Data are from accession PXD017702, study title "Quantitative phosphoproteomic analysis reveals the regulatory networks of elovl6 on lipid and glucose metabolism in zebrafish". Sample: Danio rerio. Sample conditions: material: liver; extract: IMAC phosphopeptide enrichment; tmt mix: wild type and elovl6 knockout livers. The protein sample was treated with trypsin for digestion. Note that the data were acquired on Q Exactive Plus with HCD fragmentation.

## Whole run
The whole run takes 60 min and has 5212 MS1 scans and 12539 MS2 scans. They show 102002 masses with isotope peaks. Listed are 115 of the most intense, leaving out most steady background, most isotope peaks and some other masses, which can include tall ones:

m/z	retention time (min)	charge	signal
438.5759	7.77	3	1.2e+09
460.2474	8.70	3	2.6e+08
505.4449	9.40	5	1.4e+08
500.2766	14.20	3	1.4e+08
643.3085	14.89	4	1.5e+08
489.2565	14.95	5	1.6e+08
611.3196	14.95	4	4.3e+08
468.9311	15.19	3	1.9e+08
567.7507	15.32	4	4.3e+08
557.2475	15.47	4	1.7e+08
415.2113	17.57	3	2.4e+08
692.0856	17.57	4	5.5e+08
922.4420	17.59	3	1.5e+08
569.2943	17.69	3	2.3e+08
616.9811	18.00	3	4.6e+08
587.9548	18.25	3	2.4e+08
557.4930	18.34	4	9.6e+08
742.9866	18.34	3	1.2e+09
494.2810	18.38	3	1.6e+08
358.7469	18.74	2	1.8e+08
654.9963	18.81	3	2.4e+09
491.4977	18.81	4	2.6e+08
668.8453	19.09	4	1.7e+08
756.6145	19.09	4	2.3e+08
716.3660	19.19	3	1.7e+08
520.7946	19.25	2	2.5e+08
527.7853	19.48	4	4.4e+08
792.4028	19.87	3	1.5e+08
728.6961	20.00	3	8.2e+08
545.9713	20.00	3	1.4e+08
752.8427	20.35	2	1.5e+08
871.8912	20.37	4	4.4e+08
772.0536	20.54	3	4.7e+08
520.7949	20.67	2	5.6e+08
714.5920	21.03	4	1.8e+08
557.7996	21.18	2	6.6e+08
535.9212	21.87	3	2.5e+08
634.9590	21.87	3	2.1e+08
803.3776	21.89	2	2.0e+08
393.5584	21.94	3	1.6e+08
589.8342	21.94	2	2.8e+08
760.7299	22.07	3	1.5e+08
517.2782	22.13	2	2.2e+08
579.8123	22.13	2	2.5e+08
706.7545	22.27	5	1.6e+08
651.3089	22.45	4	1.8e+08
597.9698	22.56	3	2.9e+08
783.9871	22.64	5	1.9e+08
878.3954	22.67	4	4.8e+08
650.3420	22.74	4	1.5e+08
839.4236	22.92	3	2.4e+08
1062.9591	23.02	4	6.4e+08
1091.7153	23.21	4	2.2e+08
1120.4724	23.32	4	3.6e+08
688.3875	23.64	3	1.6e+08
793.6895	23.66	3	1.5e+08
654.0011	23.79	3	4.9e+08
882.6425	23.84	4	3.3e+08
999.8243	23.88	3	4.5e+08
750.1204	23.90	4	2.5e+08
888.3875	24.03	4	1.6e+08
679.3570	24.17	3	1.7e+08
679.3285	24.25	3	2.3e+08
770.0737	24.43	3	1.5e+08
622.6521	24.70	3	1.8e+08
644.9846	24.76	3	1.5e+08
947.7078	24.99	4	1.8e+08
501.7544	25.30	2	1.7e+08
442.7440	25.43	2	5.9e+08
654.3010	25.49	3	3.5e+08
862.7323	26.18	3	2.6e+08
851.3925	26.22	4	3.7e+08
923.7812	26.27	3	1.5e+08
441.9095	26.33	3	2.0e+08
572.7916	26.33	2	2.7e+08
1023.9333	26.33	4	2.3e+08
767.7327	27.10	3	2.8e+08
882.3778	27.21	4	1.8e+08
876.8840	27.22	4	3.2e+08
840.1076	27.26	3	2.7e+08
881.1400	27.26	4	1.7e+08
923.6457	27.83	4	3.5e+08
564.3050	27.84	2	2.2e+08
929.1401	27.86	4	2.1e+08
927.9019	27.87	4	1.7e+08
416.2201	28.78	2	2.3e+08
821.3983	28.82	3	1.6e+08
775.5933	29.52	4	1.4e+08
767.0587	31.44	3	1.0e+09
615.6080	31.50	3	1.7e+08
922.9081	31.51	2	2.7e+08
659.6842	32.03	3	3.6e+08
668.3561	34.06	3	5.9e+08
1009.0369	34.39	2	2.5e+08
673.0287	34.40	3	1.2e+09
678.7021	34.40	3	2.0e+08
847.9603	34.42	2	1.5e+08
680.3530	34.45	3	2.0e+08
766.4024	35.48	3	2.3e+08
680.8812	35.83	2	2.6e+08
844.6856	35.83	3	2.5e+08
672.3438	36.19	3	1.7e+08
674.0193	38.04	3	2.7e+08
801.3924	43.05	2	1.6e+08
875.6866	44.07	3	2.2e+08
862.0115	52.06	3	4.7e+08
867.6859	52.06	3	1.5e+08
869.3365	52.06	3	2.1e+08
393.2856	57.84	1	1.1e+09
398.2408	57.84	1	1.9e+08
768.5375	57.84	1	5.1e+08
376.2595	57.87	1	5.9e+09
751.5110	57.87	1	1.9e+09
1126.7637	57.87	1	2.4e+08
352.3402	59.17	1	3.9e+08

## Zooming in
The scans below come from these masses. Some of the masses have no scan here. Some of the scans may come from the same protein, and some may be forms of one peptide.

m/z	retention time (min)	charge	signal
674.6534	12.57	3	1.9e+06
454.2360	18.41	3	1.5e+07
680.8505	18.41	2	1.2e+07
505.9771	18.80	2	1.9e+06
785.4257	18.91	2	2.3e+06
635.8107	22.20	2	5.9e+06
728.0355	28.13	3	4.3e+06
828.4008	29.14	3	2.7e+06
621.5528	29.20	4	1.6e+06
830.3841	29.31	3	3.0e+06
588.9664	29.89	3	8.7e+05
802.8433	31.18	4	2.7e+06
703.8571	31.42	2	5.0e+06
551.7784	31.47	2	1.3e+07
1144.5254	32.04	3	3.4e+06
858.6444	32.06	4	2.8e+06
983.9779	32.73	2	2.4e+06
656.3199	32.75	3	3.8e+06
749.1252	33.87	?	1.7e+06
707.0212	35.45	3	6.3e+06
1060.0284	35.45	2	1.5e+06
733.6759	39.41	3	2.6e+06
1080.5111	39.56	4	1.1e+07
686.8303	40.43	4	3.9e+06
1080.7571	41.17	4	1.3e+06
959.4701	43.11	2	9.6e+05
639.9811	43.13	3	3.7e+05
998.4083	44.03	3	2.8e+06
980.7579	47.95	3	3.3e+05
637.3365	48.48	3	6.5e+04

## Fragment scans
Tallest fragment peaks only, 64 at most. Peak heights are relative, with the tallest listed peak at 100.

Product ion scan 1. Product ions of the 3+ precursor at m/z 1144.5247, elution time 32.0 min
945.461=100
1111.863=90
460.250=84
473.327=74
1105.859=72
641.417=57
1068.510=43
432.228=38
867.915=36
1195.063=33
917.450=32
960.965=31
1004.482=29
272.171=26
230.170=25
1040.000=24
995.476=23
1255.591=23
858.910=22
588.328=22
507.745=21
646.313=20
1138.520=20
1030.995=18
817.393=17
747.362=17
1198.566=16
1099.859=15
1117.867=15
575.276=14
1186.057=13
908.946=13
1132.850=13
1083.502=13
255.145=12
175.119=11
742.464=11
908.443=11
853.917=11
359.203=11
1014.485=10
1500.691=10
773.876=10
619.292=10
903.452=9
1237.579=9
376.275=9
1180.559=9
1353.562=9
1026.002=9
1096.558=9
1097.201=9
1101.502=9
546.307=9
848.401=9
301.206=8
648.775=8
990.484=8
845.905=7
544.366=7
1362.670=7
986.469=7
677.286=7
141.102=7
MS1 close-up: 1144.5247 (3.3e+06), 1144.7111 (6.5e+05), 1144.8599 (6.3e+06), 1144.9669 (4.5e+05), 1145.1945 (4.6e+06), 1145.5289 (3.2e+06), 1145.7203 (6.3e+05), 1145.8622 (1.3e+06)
Best match: (tmt)-SDRPPWYSSGPSSTVSSAGPSS(ph)PTTADTSPR
Posterior probability: 98%
Protein: Inositol hexakisphosphate and diphosphoinositol-pentakisphosphate kinase (ppip5k1a, A0AB32TTL5)
Marked peaks: 945.461 is y9, 1111.863 is p-H3PO4+++, 460.250 is y4, 1068.510 is b19++, 432.228 is b2, 867.915 is b14++, 1195.063 is b22-H3PO4++, 917.450 is b15++, 960.965 is b16++, 1004.482 is b17++, 272.171 is y2, 230.170 is intact tag, 1040.000 is b18++, 995.476 is b17-H2O++, 1255.591 is y13-H3PO4, 858.910 is b14-H2O++, 588.328 is b3, 507.745 is y10-H3PO4++, 646.313 is y6, 1138.520 is p-H2O+++, 1030.995 is b18-H2O++, 817.393 is b13++, 747.362 is y7, 1198.566 is y12-H3PO4, 575.276 is y5, 908.946 is b15-H2O++ isotope, 255.145 is y2-NH3, 175.119 is y1, 908.443 is b15-H2O++, 359.203 is y3, 1014.485 is y10-H3PO4, 773.876 is b12++, 1353.562 is y13, 848.401 is y8, 648.775 is y12++, 1362.670 is b10, 986.469 is y21-H3PO4++, 677.286 is y13++

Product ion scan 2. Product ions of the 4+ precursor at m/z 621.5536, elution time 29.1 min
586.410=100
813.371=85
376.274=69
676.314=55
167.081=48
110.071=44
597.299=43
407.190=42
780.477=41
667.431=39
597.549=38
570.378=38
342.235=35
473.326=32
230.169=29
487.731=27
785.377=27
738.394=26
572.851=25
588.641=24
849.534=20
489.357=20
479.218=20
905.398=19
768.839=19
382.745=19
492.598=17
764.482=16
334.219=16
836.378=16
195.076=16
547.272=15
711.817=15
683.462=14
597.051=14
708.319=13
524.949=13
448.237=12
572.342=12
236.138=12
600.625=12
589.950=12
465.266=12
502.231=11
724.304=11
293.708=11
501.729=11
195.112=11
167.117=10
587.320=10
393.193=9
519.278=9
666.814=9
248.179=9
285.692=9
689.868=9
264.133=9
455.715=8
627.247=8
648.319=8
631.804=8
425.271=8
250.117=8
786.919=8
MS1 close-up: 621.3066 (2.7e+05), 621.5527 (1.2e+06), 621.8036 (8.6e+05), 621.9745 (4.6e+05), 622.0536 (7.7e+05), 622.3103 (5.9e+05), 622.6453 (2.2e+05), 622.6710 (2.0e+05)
Best match: (tmt)-GMEEHPPPSAC(cam)NPS(ph)PPLK(tmt)
Posterior probability: 99%
Protein: Tuberin (tsc2, A0A8M9PW15)
Marked peaks: 586.410 is y3, 813.371 is b5, 376.274 is y1, 676.314 is b4, 110.071 is imm H, 407.190 is b5++, 342.235 is y4++, 230.169 is intact tag, 785.377 is a5, 738.394 is y12-H3PO4++, 849.534 is y6-H3PO4, 489.357 is y2, 768.839 is b12++, 547.272 is b3, 711.817 is b11++, 683.462 is y4, 597.051 is p-H3PO4++++, 293.708 is y3++, 195.112 is internal-PP, 167.117 is internal-PP-CO, 519.278 is a3, 689.868 is y11-H3PO4++, 455.715 is b6++, 648.319 is a4, 631.804 is b10++, 425.271 is y6-H3PO4++, 786.919 is y13-H3PO4++

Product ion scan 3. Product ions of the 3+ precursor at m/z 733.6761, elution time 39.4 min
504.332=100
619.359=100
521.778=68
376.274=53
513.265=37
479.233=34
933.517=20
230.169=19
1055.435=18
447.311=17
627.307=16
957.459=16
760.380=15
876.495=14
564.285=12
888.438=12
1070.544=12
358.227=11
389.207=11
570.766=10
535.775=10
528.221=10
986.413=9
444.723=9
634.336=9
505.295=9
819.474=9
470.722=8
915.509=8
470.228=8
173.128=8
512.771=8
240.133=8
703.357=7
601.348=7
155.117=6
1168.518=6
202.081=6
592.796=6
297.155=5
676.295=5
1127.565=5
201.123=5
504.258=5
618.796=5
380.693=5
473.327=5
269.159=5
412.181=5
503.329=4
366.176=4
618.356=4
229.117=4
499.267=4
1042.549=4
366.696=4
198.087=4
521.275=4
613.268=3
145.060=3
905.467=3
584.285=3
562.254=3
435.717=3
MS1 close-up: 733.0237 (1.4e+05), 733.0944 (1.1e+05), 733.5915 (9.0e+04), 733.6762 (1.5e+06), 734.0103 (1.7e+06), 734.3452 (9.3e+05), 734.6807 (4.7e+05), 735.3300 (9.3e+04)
Best match: (tmt)-QFES(ph)GQS(ph)LGGSLDGAK(tmt)
Posterior probability: 99%
Protein: Gap junction protein (gja13.1, Q7T2D7)
Marked peaks: 504.332 is y3, 619.359 is y4, 376.274 is y1, 933.517 is y8, 230.169 is intact tag, 1055.435 is b7-H3PO4, 447.311 is y2, 760.380 is b5-H3PO4, 876.495 is y7, 888.438 is b6-H3PO4, 358.227 is b1, 986.413 is b6, 634.336 is b3, 505.295 is b2, 819.474 is y6, 915.509 is y8-H2O, 173.128 is internal-SL-CO, 703.357 is b4-H3PO4, 601.348 is y4-H2O, 1168.518 is b8-H3PO4, 202.081 is internal-GGS, 201.123 is internal-SL, 229.117 is internal-LD, 145.060 is internal-GS

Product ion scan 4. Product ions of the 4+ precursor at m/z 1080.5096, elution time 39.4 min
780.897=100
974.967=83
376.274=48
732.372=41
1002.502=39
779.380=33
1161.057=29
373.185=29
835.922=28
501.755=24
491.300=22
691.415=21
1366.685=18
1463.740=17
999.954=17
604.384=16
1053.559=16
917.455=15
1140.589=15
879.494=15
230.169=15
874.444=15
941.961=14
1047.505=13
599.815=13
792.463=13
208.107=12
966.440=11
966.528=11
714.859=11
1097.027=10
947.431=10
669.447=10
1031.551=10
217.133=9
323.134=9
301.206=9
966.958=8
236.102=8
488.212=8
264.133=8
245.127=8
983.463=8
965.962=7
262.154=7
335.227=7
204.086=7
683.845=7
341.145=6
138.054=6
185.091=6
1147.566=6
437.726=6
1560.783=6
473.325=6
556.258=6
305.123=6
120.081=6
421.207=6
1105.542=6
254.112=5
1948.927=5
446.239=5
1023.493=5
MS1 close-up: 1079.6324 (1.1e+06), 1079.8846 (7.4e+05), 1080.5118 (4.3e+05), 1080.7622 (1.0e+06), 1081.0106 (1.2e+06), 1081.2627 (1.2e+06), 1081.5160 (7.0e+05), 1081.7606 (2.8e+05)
Best match: (tmt)-AHQGNHQPVTEELYDPFQPSSS(ph)PPPESSSSTSLDK(tmt)
Posterior probability: 65%
Also possible: (tmt)-AHQGNHQPVTEELYDPFQPS(ph)SSPPPESSSSTSLDK(tmt) (15%); (tmt)-AHQGNHQPVTEELYDPFQPSS(ph)SPPPESSSSTSLDK(tmt) (15%)
The peaks do not settle the modification site.
Protein: Si:ch211-13c6.2 (si:ch211-13c6.2, F6NW08)
Marked peaks (first sequence): 780.897 is y13++, 974.967 is b15++, 376.274 is y1, 732.372 is y12++, 1002.502 is b7, 779.380 is b12++, 1161.057 is b18++, 373.185 is internal-PFQ, 835.922 is b13++, 501.755 is b7++, 491.300 is y2, 691.415 is y4, 1366.685 is y11, 1463.740 is y12, 999.954 is y17++, 604.384 is y3, 1053.559 is y8, 917.455 is b14++, 1140.589 is y9, 879.494 is y6, 230.169 is intact tag, 874.444 is b6, 599.815 is b9++, 792.463 is y5, 966.528 is y7, 714.859 is b11++, 1097.027 is b17++, 217.133 is internal-PF-CO, 301.206 is b1, 488.212 is internal-DPFQ, 245.127 is internal-PF, 965.962 is b15-H2O++, 683.845 is y11++, 185.091 is internal-PS, 437.726 is b6++, 1560.783 is y13, 556.258 is internal-PVTEE, 120.081 is imm F, 421.207 is internal-PPPE, 1948.927 is b15, 1023.493 is b16++

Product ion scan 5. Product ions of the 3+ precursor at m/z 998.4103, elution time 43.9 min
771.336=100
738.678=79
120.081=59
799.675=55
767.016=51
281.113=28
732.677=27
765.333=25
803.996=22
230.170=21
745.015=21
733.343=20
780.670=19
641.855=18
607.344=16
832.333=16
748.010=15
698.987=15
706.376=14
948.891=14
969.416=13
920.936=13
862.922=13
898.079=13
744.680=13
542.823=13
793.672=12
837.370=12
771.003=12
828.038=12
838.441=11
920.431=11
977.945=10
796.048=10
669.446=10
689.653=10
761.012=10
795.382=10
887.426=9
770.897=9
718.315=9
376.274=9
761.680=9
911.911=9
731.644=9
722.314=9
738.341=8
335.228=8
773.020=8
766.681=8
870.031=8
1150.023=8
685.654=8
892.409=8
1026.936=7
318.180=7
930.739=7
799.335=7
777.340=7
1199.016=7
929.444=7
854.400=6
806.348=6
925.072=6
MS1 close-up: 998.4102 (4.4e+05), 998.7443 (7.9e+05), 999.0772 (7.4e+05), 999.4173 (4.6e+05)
Best match: no confident match

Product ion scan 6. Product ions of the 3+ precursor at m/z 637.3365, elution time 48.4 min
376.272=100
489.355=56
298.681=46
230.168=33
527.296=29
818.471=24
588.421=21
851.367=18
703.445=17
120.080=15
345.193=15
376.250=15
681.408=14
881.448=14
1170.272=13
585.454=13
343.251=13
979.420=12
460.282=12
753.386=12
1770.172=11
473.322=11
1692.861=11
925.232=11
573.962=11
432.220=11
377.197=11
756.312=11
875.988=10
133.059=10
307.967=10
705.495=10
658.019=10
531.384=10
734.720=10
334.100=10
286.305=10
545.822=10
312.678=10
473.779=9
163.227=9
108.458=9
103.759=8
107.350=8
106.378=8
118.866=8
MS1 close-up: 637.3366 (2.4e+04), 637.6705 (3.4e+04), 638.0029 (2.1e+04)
Best match: (tmt)-DLS(ph)PEQLDDVLK(tmt)
Posterior probability: 99%
Protein: Sodium/potassium-transporting ATPase subunit alpha (atp1a1a.1, Q9DGL6)
Marked peaks: 376.272 is y1, 489.355 is y2, 230.168 is intact tag, 527.296 is b3-H3PO4, 818.471 is y5, 588.421 is y3, 851.367 is b5, 703.445 is y4, 345.193 is b1, 881.448 is b6-H3PO4, 979.420 is b6, 753.386 is b5-H3PO4

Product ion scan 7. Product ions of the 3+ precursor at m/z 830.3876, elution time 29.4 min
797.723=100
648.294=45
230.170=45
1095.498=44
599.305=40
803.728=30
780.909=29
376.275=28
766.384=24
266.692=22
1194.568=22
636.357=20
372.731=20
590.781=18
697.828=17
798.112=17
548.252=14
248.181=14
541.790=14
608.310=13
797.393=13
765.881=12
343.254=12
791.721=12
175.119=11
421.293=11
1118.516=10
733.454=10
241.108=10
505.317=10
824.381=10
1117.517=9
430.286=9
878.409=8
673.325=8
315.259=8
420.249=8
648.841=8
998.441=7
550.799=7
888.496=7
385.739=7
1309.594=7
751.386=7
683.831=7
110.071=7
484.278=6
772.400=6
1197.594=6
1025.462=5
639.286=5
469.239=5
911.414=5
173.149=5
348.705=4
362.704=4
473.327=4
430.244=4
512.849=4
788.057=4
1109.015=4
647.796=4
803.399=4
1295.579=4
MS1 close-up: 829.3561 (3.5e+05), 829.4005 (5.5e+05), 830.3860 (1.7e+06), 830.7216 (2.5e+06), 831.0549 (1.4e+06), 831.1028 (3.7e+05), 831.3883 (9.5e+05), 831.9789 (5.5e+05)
Best match: (tmt)-ISPSRS(ph)QDDVPSC(cam)DMEK(tmt)
Posterior probability: 90%
Also possible: (tmt)-ISPS(ph)RSQDDVPSC(cam)DMEK(tmt) (5%)
The peaks do not settle the modification site.
Protein: Transmembrane protein 119b precursor (tmem119b, A3KNM6)
Marked peaks (first sequence): 797.723 is p-H3PO4+++, 648.294 is b9++, 230.170 is intact tag, 1095.498 is y7, 599.305 is b9-H3PO4++, 376.275 is y1, 1194.568 is y8, 636.357 is y3, 590.781 is b8++, 697.828 is b10++, 548.252 is y7++, 541.790 is b8-H3PO4++, 343.254 is b1, 505.317 is y2, 824.381 is p-H2O+++, 430.286 is b2, 878.409 is b14-H3PO4++, 315.259 is a1, 420.249 is b6-H3PO4++, 648.841 is b10-H3PO4++, 998.441 is y6, 385.739 is b5++, 1309.594 is y9, 751.386 is y4, 484.278 is b7-H3PO4++, 1197.594 is b9-H3PO4, 639.286 is b9-H2O++, 469.239 is b6++, 911.414 is y5, 1295.579 is b9

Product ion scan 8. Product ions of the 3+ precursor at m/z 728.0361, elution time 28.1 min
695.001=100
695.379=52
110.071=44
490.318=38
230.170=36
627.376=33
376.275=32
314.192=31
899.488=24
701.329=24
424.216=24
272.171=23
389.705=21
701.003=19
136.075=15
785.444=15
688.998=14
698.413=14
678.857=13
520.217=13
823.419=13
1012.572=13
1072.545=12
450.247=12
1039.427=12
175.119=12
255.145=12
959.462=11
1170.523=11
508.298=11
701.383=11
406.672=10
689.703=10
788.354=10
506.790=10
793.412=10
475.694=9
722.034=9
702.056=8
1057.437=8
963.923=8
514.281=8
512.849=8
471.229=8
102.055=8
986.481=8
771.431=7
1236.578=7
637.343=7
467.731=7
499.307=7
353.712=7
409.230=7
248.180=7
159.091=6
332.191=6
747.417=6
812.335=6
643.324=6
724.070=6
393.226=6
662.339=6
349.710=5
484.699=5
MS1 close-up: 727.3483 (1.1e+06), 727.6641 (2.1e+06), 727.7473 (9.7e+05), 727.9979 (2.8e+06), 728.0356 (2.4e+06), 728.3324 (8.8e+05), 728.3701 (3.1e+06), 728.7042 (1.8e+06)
Best match: (tmt)-SQS(ph)EASSAIINSAHNK(tmt)
Posterior probability: 60%
Also possible: (tmt)-S(ph)QSEASSAIINSAHNK(tmt) (35%)
The peaks do not settle the modification site.
Protein: TRIO and F-actin binding protein b isoform X1 (triobpb, A0AC58IZQ0)
Marked peaks (first sequence): 695.379 is p-H3PO4+++, 110.071 is imm H, 490.318 is y2, 230.170 is intact tag, 627.376 is y3, 376.275 is y1, 314.192 is y3++, 899.488 is y6, 785.444 is y5, 698.413 is y4, 1012.572 is y7, 1072.545 is b9-H3PO4, 450.247 is y6++, 1039.427 is b8-H2O, 959.462 is b8-H3PO4, 1170.523 is b9, 506.790 is y7++, 722.034 is p-H2O+++, 1057.437 is b8, 514.281 is b3-H3PO4, 102.055 is imm E, 812.335 is b5, 643.324 is b4-H3PO4, 393.226 is y5++, 349.710 is y4++

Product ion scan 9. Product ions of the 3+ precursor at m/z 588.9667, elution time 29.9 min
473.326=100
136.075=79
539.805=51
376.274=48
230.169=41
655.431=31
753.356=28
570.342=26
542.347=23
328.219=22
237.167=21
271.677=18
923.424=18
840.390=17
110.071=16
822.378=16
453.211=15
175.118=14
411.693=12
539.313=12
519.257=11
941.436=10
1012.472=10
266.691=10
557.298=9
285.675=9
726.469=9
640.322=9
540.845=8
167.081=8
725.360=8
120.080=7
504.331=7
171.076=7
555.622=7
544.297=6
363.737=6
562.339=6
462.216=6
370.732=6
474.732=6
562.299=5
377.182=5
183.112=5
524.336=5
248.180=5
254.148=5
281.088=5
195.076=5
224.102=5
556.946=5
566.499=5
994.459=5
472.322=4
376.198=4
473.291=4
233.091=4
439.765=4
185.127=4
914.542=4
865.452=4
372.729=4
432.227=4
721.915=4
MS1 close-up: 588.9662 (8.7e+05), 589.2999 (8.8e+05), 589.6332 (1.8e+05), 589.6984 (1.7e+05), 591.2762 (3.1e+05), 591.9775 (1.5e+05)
Best match: (tmt)-DSSAYSTALS(ph)PK(tmt)
Posterior probability: 99%
Protein: Polycomb protein SCMH1 isoform X1 (scml2, A0AC58GTB5)
Marked peaks: 473.326 is y2, 136.075 is imm Y, 376.274 is y1, 230.169 is intact tag, 655.431 is y4-H3PO4, 753.356 is b5, 542.347 is y3-H3PO4, 328.219 is y4-H3PO4++, 237.167 is y2++, 271.677 is y3-H3PO4++, 923.424 is b7-H2O, 840.390 is b6, 822.378 is b6-H2O, 539.313 is y8-H3PO4++, 519.257 is b3, 941.436 is b7, 1012.472 is b8, 726.469 is y5-H3PO4, 640.322 is y3, 725.360 is a5, 363.737 is y5-H3PO4++, 281.088 is internal-LS(ph), 994.459 is b8-H2O, 185.127 is internal-AL, 914.542 is y7-H3PO4, 432.227 is b2

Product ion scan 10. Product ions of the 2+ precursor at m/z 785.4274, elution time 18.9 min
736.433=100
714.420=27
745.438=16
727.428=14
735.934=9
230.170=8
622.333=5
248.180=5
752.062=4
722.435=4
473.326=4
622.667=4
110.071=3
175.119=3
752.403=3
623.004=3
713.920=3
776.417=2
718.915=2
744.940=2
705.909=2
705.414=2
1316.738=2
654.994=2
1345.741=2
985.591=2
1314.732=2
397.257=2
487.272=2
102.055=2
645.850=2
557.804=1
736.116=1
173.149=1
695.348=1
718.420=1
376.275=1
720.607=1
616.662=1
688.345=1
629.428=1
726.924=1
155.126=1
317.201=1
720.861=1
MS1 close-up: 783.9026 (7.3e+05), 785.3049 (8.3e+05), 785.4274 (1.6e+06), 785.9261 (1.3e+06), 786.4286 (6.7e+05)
Best match: (tmt)-STS(ph)LNERPK(tmt)
Posterior probability: 55%
Also possible: (tmt)-ST(ph)SLNERPK(tmt) (35%)
The peaks do not settle the modification site.
Protein: Tuberin (tsc2, A0A8M9PW15)
Marked peaks (first sequence): 736.433 is p-H3PO4++, 230.170 is intact tag, 473.326 is y2, 776.417 is p-H2O++, 985.591 is y6, 487.272 is b3-H3PO4, 102.055 is imm E, 376.275 is y1, 629.428 is y3, 317.201 is b1

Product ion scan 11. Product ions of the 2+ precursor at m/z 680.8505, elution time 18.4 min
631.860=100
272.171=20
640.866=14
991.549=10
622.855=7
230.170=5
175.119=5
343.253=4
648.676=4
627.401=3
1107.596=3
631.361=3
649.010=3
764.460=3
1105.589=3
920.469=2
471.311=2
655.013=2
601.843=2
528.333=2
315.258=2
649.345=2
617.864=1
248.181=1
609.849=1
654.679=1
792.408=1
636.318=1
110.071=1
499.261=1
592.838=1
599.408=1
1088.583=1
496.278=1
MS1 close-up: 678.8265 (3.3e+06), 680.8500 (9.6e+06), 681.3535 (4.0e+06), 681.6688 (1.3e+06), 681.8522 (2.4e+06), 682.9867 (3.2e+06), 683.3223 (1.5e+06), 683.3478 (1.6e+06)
Best match: (tmt)-LQGVHTGS(ph)PR
Posterior probability: 90%
Also possible: (tmt)-LQGVHT(ph)GSPR (5%)
The peaks do not settle the modification site.
Protein: Nuclear factor of activated T-cells, cytoplasmic 2 isoform X1 (nfatc2a, E7F9Z5)
Marked peaks (first sequence): 631.860 is p-H3PO4++, 272.171 is y2, 991.549 is b8-H3PO4, 230.170 is intact tag, 175.119 is y1, 343.253 is b1, 627.401 is b4, 764.460 is b5, 920.469 is y9-H3PO4, 471.311 is b2, 528.333 is b3, 315.258 is a1, 792.408 is y8-H3PO4, 636.318 is y6-H3PO4, 110.071 is imm H, 499.261 is y5-H3PO4, 599.408 is a4, 496.278 is b8-H3PO4++

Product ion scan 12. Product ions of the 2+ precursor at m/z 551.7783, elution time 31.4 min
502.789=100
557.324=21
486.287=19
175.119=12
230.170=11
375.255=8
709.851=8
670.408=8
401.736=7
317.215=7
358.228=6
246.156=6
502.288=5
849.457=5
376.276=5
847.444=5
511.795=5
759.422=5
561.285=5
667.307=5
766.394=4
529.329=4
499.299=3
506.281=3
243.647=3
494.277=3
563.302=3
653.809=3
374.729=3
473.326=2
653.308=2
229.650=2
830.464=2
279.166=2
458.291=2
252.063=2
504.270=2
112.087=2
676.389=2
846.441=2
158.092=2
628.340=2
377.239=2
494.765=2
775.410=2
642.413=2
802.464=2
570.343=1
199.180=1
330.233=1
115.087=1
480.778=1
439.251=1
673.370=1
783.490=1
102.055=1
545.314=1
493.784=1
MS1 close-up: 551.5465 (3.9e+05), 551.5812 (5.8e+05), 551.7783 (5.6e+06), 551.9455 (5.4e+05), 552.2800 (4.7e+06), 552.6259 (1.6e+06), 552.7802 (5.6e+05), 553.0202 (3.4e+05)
Best match: (tmt)-FEGLT(ph)AR
Posterior probability: 99%
Protein: non-specific serine/threonine protein kinase (stk38b, A0AB32TGE2)
Marked peaks: 502.789 is p-H3PO4++, 175.119 is y1, 230.170 is intact tag, 246.156 is y2, 759.422 is b5-H3PO4, 499.299 is y5-H3PO4, 506.281 is b2, 563.302 is b3, 830.464 is b6-H3PO4, 112.087 is imm R-NH3, 676.389 is b4, 158.092 is y1-NH3, 628.340 is y6-H3PO4, 377.239 is b1, 102.055 is imm E

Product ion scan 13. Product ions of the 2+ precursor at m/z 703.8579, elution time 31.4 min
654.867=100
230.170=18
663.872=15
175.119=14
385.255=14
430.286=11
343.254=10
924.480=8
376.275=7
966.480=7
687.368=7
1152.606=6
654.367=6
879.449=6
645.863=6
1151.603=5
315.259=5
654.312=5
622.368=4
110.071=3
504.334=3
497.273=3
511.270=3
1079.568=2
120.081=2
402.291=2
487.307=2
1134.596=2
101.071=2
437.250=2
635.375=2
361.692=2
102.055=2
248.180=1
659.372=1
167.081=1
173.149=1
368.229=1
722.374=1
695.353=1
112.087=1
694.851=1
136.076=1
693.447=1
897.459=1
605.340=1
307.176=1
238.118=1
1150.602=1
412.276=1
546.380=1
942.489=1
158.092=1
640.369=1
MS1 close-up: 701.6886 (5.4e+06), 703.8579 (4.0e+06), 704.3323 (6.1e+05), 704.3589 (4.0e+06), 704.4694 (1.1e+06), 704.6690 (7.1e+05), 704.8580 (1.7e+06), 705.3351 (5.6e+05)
Best match: (tmt)-LSPC(cam)PAS(ph)PLR
Posterior probability: 99%
Protein: WD repeat-containing protein 47b isoform X1 (wdr47b, A0AC58IEV1)
Marked peaks: 654.867 is p-H3PO4++, 230.170 is intact tag, 175.119 is y1, 385.255 is y3, 430.286 is b2, 343.254 is b1, 924.480 is b7-H3PO4, 966.480 is y9-H3PO4, 687.368 is b4, 879.449 is y8-H3PO4, 315.259 is a1, 622.368 is y6-H3PO4, 402.291 is a2, 659.372 is a4, 368.229 is y3-NH3, 695.353 is p-H2O++ isotope, 112.087 is imm R-NH3, 694.851 is p-H2O++, 412.276 is b2-H2O, 158.092 is y1-NH3

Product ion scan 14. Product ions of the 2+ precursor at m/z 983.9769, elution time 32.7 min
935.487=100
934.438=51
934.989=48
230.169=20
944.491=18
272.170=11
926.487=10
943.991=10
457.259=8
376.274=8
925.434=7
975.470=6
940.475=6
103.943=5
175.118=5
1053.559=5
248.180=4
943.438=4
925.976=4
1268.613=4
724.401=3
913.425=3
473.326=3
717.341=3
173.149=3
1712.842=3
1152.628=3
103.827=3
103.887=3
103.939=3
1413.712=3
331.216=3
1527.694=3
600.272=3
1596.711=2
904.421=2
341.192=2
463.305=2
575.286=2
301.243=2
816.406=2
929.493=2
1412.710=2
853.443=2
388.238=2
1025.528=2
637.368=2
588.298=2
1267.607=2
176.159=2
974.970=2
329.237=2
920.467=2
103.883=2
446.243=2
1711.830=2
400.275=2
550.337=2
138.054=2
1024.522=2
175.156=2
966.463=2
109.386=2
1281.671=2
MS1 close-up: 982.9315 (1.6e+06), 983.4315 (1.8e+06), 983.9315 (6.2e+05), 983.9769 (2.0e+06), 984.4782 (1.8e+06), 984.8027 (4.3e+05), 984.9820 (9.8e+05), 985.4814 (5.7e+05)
Best match: (tmt)-TGS(ph)MEVLSESSSSK(tmt)
Posterior probability: 99%
Protein: Inositol hexakisphosphate and diphosphoinositol-pentakisphosphate kinase (ppip5k1a, A0AB32TTL5)
Marked peaks: 935.487 is p-H3PO4++ isotope, 934.989 is p-H3PO4++, 230.169 is intact tag, 457.259 is b3-H3PO4, 376.274 is y1, 940.475 is y7, 1053.559 is y8, 724.401 is y5, 717.341 is b5-H3PO4, 1152.628 is y9, 1413.712 is y11 isotope, 331.216 is b1, 463.305 is y2, 816.406 is b6-H3PO4, 929.493 is b7-H3PO4, 1412.710 is y11, 853.443 is y6, 388.238 is b2, 637.368 is y4, 588.298 is b4-H3PO4, 974.970 is p-H2O++, 550.337 is y3, 1281.671 is y10

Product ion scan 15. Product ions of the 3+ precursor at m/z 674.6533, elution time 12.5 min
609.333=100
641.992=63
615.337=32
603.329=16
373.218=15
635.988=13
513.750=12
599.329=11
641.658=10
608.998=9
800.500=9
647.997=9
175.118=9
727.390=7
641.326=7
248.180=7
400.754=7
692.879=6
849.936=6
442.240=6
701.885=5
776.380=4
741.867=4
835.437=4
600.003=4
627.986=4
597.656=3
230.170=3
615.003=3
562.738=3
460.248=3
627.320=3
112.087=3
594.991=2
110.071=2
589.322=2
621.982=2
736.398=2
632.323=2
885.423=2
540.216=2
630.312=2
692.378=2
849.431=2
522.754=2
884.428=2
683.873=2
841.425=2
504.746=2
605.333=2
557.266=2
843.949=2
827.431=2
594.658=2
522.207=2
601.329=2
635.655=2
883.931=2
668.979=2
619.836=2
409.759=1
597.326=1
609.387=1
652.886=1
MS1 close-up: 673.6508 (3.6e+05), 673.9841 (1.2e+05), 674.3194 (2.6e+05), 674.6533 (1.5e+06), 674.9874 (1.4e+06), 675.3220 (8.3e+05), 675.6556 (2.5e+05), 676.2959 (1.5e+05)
Best match: (tmt)-GK(tmt)SS(ph)PSREDS(ph)PTR
Posterior probability: 90%
Also possible: (tmt)-GK(tmt)S(ph)SPSREDS(ph)PTR (10%)
The peaks do not settle the modification site.
Protein: Lysosomal-trafficking regulator isoform X1 (lyst, A0AB32TLB9)
Marked peaks (first sequence): 641.992 is p-H3PO4+++, 373.218 is y3, 513.750 is y9-H3PO4++, 800.500 is b4-H3PO4, 175.118 is y1, 400.754 is b4-H3PO4++, 692.879 is b9-H3PO4++, 442.240 is y4-H3PO4, 776.380 is b10-H3PO4++, 741.867 is b9++, 230.170 is intact tag, 562.738 is y9++, 112.087 is imm R-NH3, 540.216 is y4, 557.266 is y5-H3PO4, 522.207 is y4-H2O, 668.979 is p-NH3+++, 619.836 is b7++

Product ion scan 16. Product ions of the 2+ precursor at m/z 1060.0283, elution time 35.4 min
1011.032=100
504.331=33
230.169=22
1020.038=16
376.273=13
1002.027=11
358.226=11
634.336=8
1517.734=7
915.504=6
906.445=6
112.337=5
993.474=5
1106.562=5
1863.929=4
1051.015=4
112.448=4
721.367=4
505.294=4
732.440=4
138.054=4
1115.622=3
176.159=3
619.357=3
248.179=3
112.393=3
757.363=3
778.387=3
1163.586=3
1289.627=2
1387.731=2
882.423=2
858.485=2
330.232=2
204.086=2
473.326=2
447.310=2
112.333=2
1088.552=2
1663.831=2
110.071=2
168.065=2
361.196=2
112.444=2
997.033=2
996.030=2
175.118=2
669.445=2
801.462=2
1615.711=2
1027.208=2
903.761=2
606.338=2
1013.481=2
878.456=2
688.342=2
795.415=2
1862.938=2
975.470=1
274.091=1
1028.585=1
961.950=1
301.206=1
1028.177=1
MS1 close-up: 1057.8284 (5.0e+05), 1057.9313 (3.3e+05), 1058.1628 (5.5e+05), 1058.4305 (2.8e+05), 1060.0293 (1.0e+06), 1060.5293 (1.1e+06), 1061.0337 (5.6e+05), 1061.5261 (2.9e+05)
Compared with scan 3, this peptide measures about 79.96 Da lighter. Shared peaks include scan 3's b1, b2, b3, y1, y2, y3 and y4. Shifted by that mass: scan 3's b6 to 906.445.
Best match: (tmt)-QFESGQSLGGS(ph)LDGAK(tmt)
Posterior probability: 99%
Protein: Gap junction protein (gja13.1, Q7T2D7)
Marked peaks: 1011.032 is p-H3PO4++, 504.331 is y3, 230.169 is intact tag, 376.273 is y1, 358.226 is b1, 634.336 is b3, 1517.734 is b13-H3PO4, 915.504 is y8-H3PO4, 906.445 is b6, 993.474 is b7, 1106.562 is b8, 1051.015 is p-H2O++, 721.367 is b4, 505.294 is b2, 732.440 is y5, 1115.622 is y10-H3PO4, 619.357 is y4, 778.387 is b5, 1163.586 is b9, 1289.627 is b11-H3PO4, 1387.731 is y13-H3PO4, 858.485 is y7-H3PO4, 330.232 is a1, 447.310 is y2, 1088.552 is b8-H2O, 1663.831 is y15-H3PO4, 801.462 is y6-H3PO4, 1615.711 is b13, 606.338 is a3, 1013.481 is y8, 878.456 is a6, 975.470 is b7-H2O, 1028.585 is y9-H3PO4

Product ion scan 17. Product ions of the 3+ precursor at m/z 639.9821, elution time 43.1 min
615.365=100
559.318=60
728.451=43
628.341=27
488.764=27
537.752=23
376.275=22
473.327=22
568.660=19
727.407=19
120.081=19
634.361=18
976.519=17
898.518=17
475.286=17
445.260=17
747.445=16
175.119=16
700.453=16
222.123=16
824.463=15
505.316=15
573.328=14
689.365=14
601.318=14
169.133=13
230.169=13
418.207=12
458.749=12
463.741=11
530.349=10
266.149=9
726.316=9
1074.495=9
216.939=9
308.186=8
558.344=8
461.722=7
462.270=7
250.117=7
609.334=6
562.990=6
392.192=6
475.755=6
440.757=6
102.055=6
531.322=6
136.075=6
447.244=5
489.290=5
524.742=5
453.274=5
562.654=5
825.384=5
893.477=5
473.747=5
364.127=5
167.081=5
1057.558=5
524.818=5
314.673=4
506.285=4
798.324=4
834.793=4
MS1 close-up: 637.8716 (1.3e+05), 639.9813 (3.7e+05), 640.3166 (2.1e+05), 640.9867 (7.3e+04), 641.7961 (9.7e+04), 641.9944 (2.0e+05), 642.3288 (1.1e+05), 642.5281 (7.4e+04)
Best match: (tmt)-SAGLGLTS(ph)PVS(ph)PSSLR
Posterior probability: 95%
Protein: Uncharacterized protein znf526 (znf526, A0AA70RF73)
Marked peaks: 615.365 is b5, 559.318 is y5, 728.451 is b6, 628.341 is y6-H3PO4, 727.407 is y7-H3PO4, 898.518 is b8-H3PO4, 445.260 is b3, 175.119 is y1, 700.453 is a6, 824.463 is y8-H3PO4, 230.169 is intact tag, 530.349 is a4, 726.316 is y6, 558.344 is b4, 461.722 is y8++, 462.270 is y4, 825.384 is y7, 364.127 is internal-S(ph)PV, 314.673 is y6-H3PO4++

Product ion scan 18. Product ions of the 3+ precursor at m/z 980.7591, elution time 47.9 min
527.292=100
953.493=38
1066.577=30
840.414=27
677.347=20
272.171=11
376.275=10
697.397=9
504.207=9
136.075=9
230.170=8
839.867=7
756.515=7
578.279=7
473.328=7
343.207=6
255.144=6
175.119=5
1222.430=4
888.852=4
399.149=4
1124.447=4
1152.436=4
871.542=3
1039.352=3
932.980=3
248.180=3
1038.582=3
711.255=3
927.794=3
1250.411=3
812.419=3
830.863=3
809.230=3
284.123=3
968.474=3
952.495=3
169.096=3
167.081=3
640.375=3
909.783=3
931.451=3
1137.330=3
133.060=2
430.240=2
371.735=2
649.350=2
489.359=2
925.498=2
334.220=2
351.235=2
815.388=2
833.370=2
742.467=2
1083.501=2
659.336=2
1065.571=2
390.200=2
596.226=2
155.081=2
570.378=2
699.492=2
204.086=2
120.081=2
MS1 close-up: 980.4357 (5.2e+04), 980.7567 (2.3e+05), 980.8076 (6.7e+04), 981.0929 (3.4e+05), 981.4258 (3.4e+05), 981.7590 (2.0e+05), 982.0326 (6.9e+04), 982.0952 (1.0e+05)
Best match: (tmt)-C(cam)STVYLLPGEDS(ph)QDS(ph)SDGIPSAPR
Posterior probability: 50%
Also possible: (tmt)-C(cam)STVYLLPGEDS(ph)QDSS(ph)DGIPSAPR (50%)
The peaks do not settle the modification site.
Protein: Histone acetyltransferase KAT5 (kat5a, Q6DHD0)
Marked peaks (first sequence): 527.292 is y5, 953.493 is b6, 1066.577 is b7, 840.414 is b5, 677.347 is b4, 272.171 is y2, 697.397 is y7, 136.075 is imm Y, 230.170 is intact tag, 578.279 is b3, 343.207 is y3, 255.144 is y2-NH3, 175.119 is y1, 888.852 is y17-H3PO4++, 399.149 is internal-PGED, 1038.582 is a7, 812.419 is y8, 284.123 is internal-PGE, 968.474 is y10-H3PO4, 169.096 is internal-AP, 640.375 is y6, 430.240 is y4, 649.350 is a4, 925.498 is a6, 1083.501 is y11-H3PO4, 659.336 is b4-H2O, 390.200 is b1, 155.081 is internal-PG

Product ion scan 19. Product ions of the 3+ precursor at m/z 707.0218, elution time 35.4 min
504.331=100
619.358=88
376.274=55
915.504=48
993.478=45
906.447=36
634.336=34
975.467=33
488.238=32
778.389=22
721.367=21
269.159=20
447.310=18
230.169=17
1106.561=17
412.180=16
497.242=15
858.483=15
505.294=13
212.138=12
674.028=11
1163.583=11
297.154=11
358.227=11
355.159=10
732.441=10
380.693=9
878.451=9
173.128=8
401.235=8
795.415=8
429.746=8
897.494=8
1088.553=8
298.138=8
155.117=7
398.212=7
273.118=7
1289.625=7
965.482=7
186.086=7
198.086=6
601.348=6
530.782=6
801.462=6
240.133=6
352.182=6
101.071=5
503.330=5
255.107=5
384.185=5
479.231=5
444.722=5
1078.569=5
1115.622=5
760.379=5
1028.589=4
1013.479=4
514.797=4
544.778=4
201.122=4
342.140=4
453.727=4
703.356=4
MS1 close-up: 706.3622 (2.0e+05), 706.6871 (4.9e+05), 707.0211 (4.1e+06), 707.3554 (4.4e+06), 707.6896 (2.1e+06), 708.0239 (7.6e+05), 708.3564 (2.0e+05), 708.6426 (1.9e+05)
The same neutral mass as scan 16, at another charge and at about the same time. Shared peaks include scan 16's b8, b9, y1, y2, y3, y4, y5 and y8.
Best match: (tmt)-QFESGQSLGGS(ph)LDGAK(tmt)
Posterior probability: 99%
Protein: Gap junction protein (gja13.1, Q7T2D7)
Marked peaks: 504.331 is y3, 619.358 is y4, 376.274 is y1, 915.504 is y8-H3PO4, 993.478 is b7, 906.447 is b6, 634.336 is b3, 975.467 is b7-H2O, 778.389 is b5, 721.367 is b4, 447.310 is y2, 230.169 is intact tag, 1106.561 is b8, 858.483 is y7-H3PO4, 505.294 is b2, 1163.583 is b9, 358.227 is b1, 732.441 is y5, 878.451 is a6, 173.128 is internal-SL-CO, 401.235 is y6-H3PO4++, 429.746 is y7-H3PO4++, 1088.553 is b8-H2O, 273.118 is internal-SGQ, 1289.625 is b11-H3PO4, 965.482 is a7, 186.086 is internal-GQ, 601.348 is y4-H2O, 801.462 is y6-H3PO4, 101.071 is imm Q, 255.107 is internal-SGQ-H2O, 1078.569 is a8, 1115.622 is y10-H3PO4, 760.379 is b5-H2O, 1028.589 is y9-H3PO4, 1013.479 is y8, 514.797 is y9-H3PO4++, 201.122 is internal-SL, 703.356 is b4-H2O

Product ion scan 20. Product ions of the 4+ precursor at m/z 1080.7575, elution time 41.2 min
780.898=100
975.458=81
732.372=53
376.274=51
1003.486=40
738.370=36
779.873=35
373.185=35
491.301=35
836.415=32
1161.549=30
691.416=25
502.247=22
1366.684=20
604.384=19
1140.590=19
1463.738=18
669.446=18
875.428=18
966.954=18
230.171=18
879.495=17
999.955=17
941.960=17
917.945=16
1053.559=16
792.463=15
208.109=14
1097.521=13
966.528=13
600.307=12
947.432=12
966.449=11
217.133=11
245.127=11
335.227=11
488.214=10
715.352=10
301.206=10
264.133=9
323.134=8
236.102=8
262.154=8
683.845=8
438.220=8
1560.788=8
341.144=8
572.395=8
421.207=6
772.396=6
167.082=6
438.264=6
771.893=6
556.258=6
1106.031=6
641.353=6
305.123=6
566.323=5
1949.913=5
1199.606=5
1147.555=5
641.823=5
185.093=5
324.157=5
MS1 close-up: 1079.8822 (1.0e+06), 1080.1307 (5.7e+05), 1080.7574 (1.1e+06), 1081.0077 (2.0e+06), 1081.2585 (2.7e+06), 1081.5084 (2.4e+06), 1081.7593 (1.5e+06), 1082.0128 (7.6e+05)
Best match: (tmt)-AHQGN(deam)HQPVTEELYDPFQPS(ph)SSPPPESSSSTSLDK(tmt)
Posterior probability: 90%
Protein: Si:ch211-13c6.2 (si:ch211-13c6.2, F6NW08)
Marked peaks: 780.898 is y13++, 975.458 is b15++, 732.372 is y12++, 376.274 is y1, 1003.486 is b7, 738.370 is b5, 779.873 is b12++, 373.185 is internal-PFQ, 491.301 is y2, 836.415 is b13++, 1161.549 is b18++, 691.416 is y4, 502.247 is b7++, 1366.684 is y11, 604.384 is y3, 1140.590 is y9, 1463.738 is y12, 875.428 is b6, 966.954 is b15-NH3++, 230.171 is intact tag, 879.495 is y6, 999.955 is y17++, 917.945 is b14++, 1053.559 is y8, 792.463 is y5, 1097.521 is b17++, 966.528 is y7, 600.307 is b9++, 966.449 is b15-H2O++, 217.133 is internal-PF-CO, 245.127 is internal-PF, 488.214 is internal-DPFQ, 715.352 is b11++, 301.206 is b1, 683.845 is y11++, 438.220 is b6++, 1560.788 is y13, 421.207 is internal-PPPE, 772.396 is y13-H2O++ isotope, 167.082 is internal-SP-H2O, 438.264 is b2, 771.893 is y13-H2O++, 556.258 is internal-PVTEE, 566.323 is b3, 1949.913 is b15, 1199.606 is b9, 641.823 is b10-H2O++, 185.093 is internal-SP, 324.157 is internal-PPE

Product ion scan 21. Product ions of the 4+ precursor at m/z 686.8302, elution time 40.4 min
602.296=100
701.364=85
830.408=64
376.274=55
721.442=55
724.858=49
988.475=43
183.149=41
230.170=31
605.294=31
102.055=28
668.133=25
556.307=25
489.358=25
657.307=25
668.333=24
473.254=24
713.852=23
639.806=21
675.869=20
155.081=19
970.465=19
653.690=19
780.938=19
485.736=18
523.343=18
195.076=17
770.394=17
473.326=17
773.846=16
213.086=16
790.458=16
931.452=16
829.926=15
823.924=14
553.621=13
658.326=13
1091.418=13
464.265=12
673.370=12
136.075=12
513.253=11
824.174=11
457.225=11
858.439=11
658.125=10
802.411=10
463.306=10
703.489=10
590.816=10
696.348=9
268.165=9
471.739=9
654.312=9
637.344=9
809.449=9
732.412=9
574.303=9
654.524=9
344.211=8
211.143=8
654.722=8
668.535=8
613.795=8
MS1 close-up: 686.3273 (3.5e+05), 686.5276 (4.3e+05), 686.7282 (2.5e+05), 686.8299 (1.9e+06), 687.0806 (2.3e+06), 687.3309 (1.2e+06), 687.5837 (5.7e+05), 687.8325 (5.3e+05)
Best match: no confident match

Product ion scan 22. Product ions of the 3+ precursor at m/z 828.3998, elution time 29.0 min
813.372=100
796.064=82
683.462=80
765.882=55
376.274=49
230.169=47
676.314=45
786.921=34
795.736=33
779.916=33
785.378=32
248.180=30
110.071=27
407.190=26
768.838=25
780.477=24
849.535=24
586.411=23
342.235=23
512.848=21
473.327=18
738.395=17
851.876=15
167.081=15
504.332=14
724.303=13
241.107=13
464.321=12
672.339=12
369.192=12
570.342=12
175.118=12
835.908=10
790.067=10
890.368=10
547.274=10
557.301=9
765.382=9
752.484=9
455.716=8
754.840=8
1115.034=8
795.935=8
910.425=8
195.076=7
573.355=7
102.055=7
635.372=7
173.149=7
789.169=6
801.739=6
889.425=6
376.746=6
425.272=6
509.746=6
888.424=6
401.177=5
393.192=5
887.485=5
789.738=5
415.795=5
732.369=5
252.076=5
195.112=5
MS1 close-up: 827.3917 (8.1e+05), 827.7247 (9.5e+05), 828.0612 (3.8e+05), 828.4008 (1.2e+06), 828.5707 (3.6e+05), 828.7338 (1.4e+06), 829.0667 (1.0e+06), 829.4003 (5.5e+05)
The same neutral mass as scan 2, at another charge and at about the same time. The peaks in common include scan 2's b5, b5++, b6++, b12++, y1, y3, y4 and y4++.
Best match: (tmt)-GMEEHPPPSAC(cam)NPS(ph)PPLK(tmt)
Posterior probability: 99%
Protein: Tuberin (tsc2, A0A8M9PW15)
Marked peaks: 813.372 is b5, 796.064 is p-H3PO4+++ isotope, 683.462 is y4, 376.274 is y1, 230.169 is intact tag, 676.314 is b4, 786.921 is y13-H3PO4++, 795.736 is p-H3PO4+++, 785.378 is a5, 110.071 is imm H, 407.190 is b5++, 768.838 is b12++, 849.535 is y6-H3PO4, 586.411 is y3, 342.235 is y4++, 738.395 is y12-H3PO4++, 851.876 is b14-H3PO4++, 835.908 is y13++, 547.274 is b3, 752.484 is y5-H3PO4, 455.716 is b6++, 910.425 is b6, 102.055 is imm E, 376.746 is y5-H3PO4++, 425.272 is y6-H3PO4++, 195.112 is internal-PP

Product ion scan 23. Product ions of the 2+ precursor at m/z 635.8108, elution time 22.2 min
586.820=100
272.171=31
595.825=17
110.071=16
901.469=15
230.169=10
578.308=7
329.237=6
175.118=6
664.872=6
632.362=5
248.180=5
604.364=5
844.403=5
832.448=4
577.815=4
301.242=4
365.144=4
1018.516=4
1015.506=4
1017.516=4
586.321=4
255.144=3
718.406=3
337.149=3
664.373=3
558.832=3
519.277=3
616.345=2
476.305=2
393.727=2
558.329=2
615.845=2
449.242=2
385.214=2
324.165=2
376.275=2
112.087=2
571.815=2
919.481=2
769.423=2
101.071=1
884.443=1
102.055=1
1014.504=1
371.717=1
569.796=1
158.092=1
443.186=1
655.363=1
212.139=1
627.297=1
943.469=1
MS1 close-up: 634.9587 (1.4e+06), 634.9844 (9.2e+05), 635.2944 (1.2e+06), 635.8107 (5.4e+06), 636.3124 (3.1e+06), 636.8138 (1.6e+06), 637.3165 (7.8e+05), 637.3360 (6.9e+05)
Best match: (tmt)-VFQNNS(ph)PR
Posterior probability: 99%
Protein: Histone acetyltransferase KAT5 (kat5a, Q6DHD0)
Marked peaks: 586.820 is p-H3PO4++, 272.171 is y2, 901.469 is b6-H3PO4, 230.169 is intact tag, 329.237 is b1, 175.118 is y1, 604.364 is b3, 844.403 is y7-H3PO4, 832.448 is b5, 301.242 is a1, 255.144 is y2-NH3, 718.406 is b4, 476.305 is b2, 112.087 is imm R-NH3, 101.071 is imm Q, 158.092 is y1-NH3, 627.297 is p-NH3++

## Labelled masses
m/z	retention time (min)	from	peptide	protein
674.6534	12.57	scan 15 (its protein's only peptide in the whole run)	(tmt)-GK(tmt)SS(ph)PSREDS(ph)PTR (site uncertain)	lyst (rests on one peptide)
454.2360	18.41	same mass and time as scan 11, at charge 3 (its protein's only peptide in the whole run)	(tmt)-LQGVHTGS(ph)PR (site uncertain)	nfatc2a (rests on one peptide)
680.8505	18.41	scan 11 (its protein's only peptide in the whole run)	(tmt)-LQGVHTGS(ph)PR (site uncertain)	nfatc2a (rests on one peptide)
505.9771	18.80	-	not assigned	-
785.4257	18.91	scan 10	(tmt)-STS(ph)LNERPK(tmt) (site uncertain)	tsc2
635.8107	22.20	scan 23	(tmt)-VFQNNS(ph)PR	kat5a
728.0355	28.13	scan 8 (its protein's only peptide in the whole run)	(tmt)-SQS(ph)EASSAIINSAHNK(tmt) (site uncertain)	triobpb (rests on one peptide)
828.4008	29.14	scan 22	(tmt)-GMEEHPPPSAC(cam)NPS(ph)PPLK(tmt)	tsc2
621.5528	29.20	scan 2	(tmt)-GMEEHPPPSAC(cam)NPS(ph)PPLK(tmt)	tsc2
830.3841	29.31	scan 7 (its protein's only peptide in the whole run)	(tmt)-ISPSRS(ph)QDDVPSC(cam)DMEK(tmt) (site uncertain)	tmem119b (rests on one peptide)
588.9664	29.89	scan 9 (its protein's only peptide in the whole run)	(tmt)-DSSAYSTALS(ph)PK(tmt)	scml2 (rests on one peptide)
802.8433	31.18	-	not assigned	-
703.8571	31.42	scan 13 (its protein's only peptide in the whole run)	(tmt)-LSPC(cam)PAS(ph)PLR	wdr47b (rests on one peptide)
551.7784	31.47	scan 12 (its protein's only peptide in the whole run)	(tmt)-FEGLT(ph)AR	stk38b (rests on one peptide)
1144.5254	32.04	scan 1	(tmt)-SDRPPWYSSGPSSTVSSAGPSS(ph)PTTADTSPR	ppip5k1a
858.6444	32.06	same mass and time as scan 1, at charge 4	(tmt)-SDRPPWYSSGPSSTVSSAGPSS(ph)PTTADTSPR	ppip5k1a
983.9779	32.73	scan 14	(tmt)-TGS(ph)MEVLSESSSSK(tmt)	ppip5k1a
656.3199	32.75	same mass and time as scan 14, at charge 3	(tmt)-TGS(ph)MEVLSESSSSK(tmt)	ppip5k1a
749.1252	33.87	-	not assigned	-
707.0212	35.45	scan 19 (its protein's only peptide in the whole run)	(tmt)-QFESGQSLGGS(ph)LDGAK(tmt)	gja13.1 (rests on one peptide)
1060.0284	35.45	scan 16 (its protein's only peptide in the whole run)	(tmt)-QFESGQSLGGS(ph)LDGAK(tmt)	gja13.1 (rests on one peptide)
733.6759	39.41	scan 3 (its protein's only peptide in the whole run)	(tmt)-QFES(ph)GQS(ph)LGGSLDGAK(tmt)	gja13.1 (rests on one peptide)
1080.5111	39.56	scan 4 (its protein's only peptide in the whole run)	(tmt)-AHQGNHQPVTEELYDPFQPSSS(ph)PPPESSSSTSLDK(tmt) (site uncertain)	si:ch211-13c6.2 (rests on one peptide)
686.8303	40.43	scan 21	not assigned	-
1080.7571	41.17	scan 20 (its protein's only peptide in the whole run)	(tmt)-AHQGN(deam)HQPVTEELYDPFQPS(ph)SSPPPESSSSTSLDK(tmt)	si:ch211-13c6.2 (rests on one peptide)
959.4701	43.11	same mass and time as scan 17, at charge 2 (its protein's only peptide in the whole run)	(tmt)-SAGLGLTS(ph)PVS(ph)PSSLR	znf526 (rests on one peptide)
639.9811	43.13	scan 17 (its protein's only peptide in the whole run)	(tmt)-SAGLGLTS(ph)PVS(ph)PSSLR	znf526 (rests on one peptide)
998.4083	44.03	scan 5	not assigned	-
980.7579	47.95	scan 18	(tmt)-C(cam)STVYLLPGEDS(ph)QDS(ph)SDGIPSAPR (site uncertain)	kat5a
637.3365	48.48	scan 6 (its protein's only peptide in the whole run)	(tmt)-DLS(ph)PEQLDDVLK(tmt)	atp1a1a.1 (rests on one peptide)

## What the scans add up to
- Scans 1 and 14: 2 peptides of Inositol hexakisphosphate and diphosphoinositol-pentakisphosphate kinase (ppip5k1a, A0AB32TTL5). These scans cover residues 972-985 and 1209-1239 of its 1405 residues.
- Scans 2, 10 and 22: 2 peptides of Tuberin (tsc2, A0A8M9PW15). These scans cover residues 936-944 and 1174-1191 of its 1841 residues.
- Scans 18 and 23: 2 peptides of Histone acetyltransferase KAT5 (kat5a, Q6DHD0). These scans cover residues 208-239 of its 541 residues.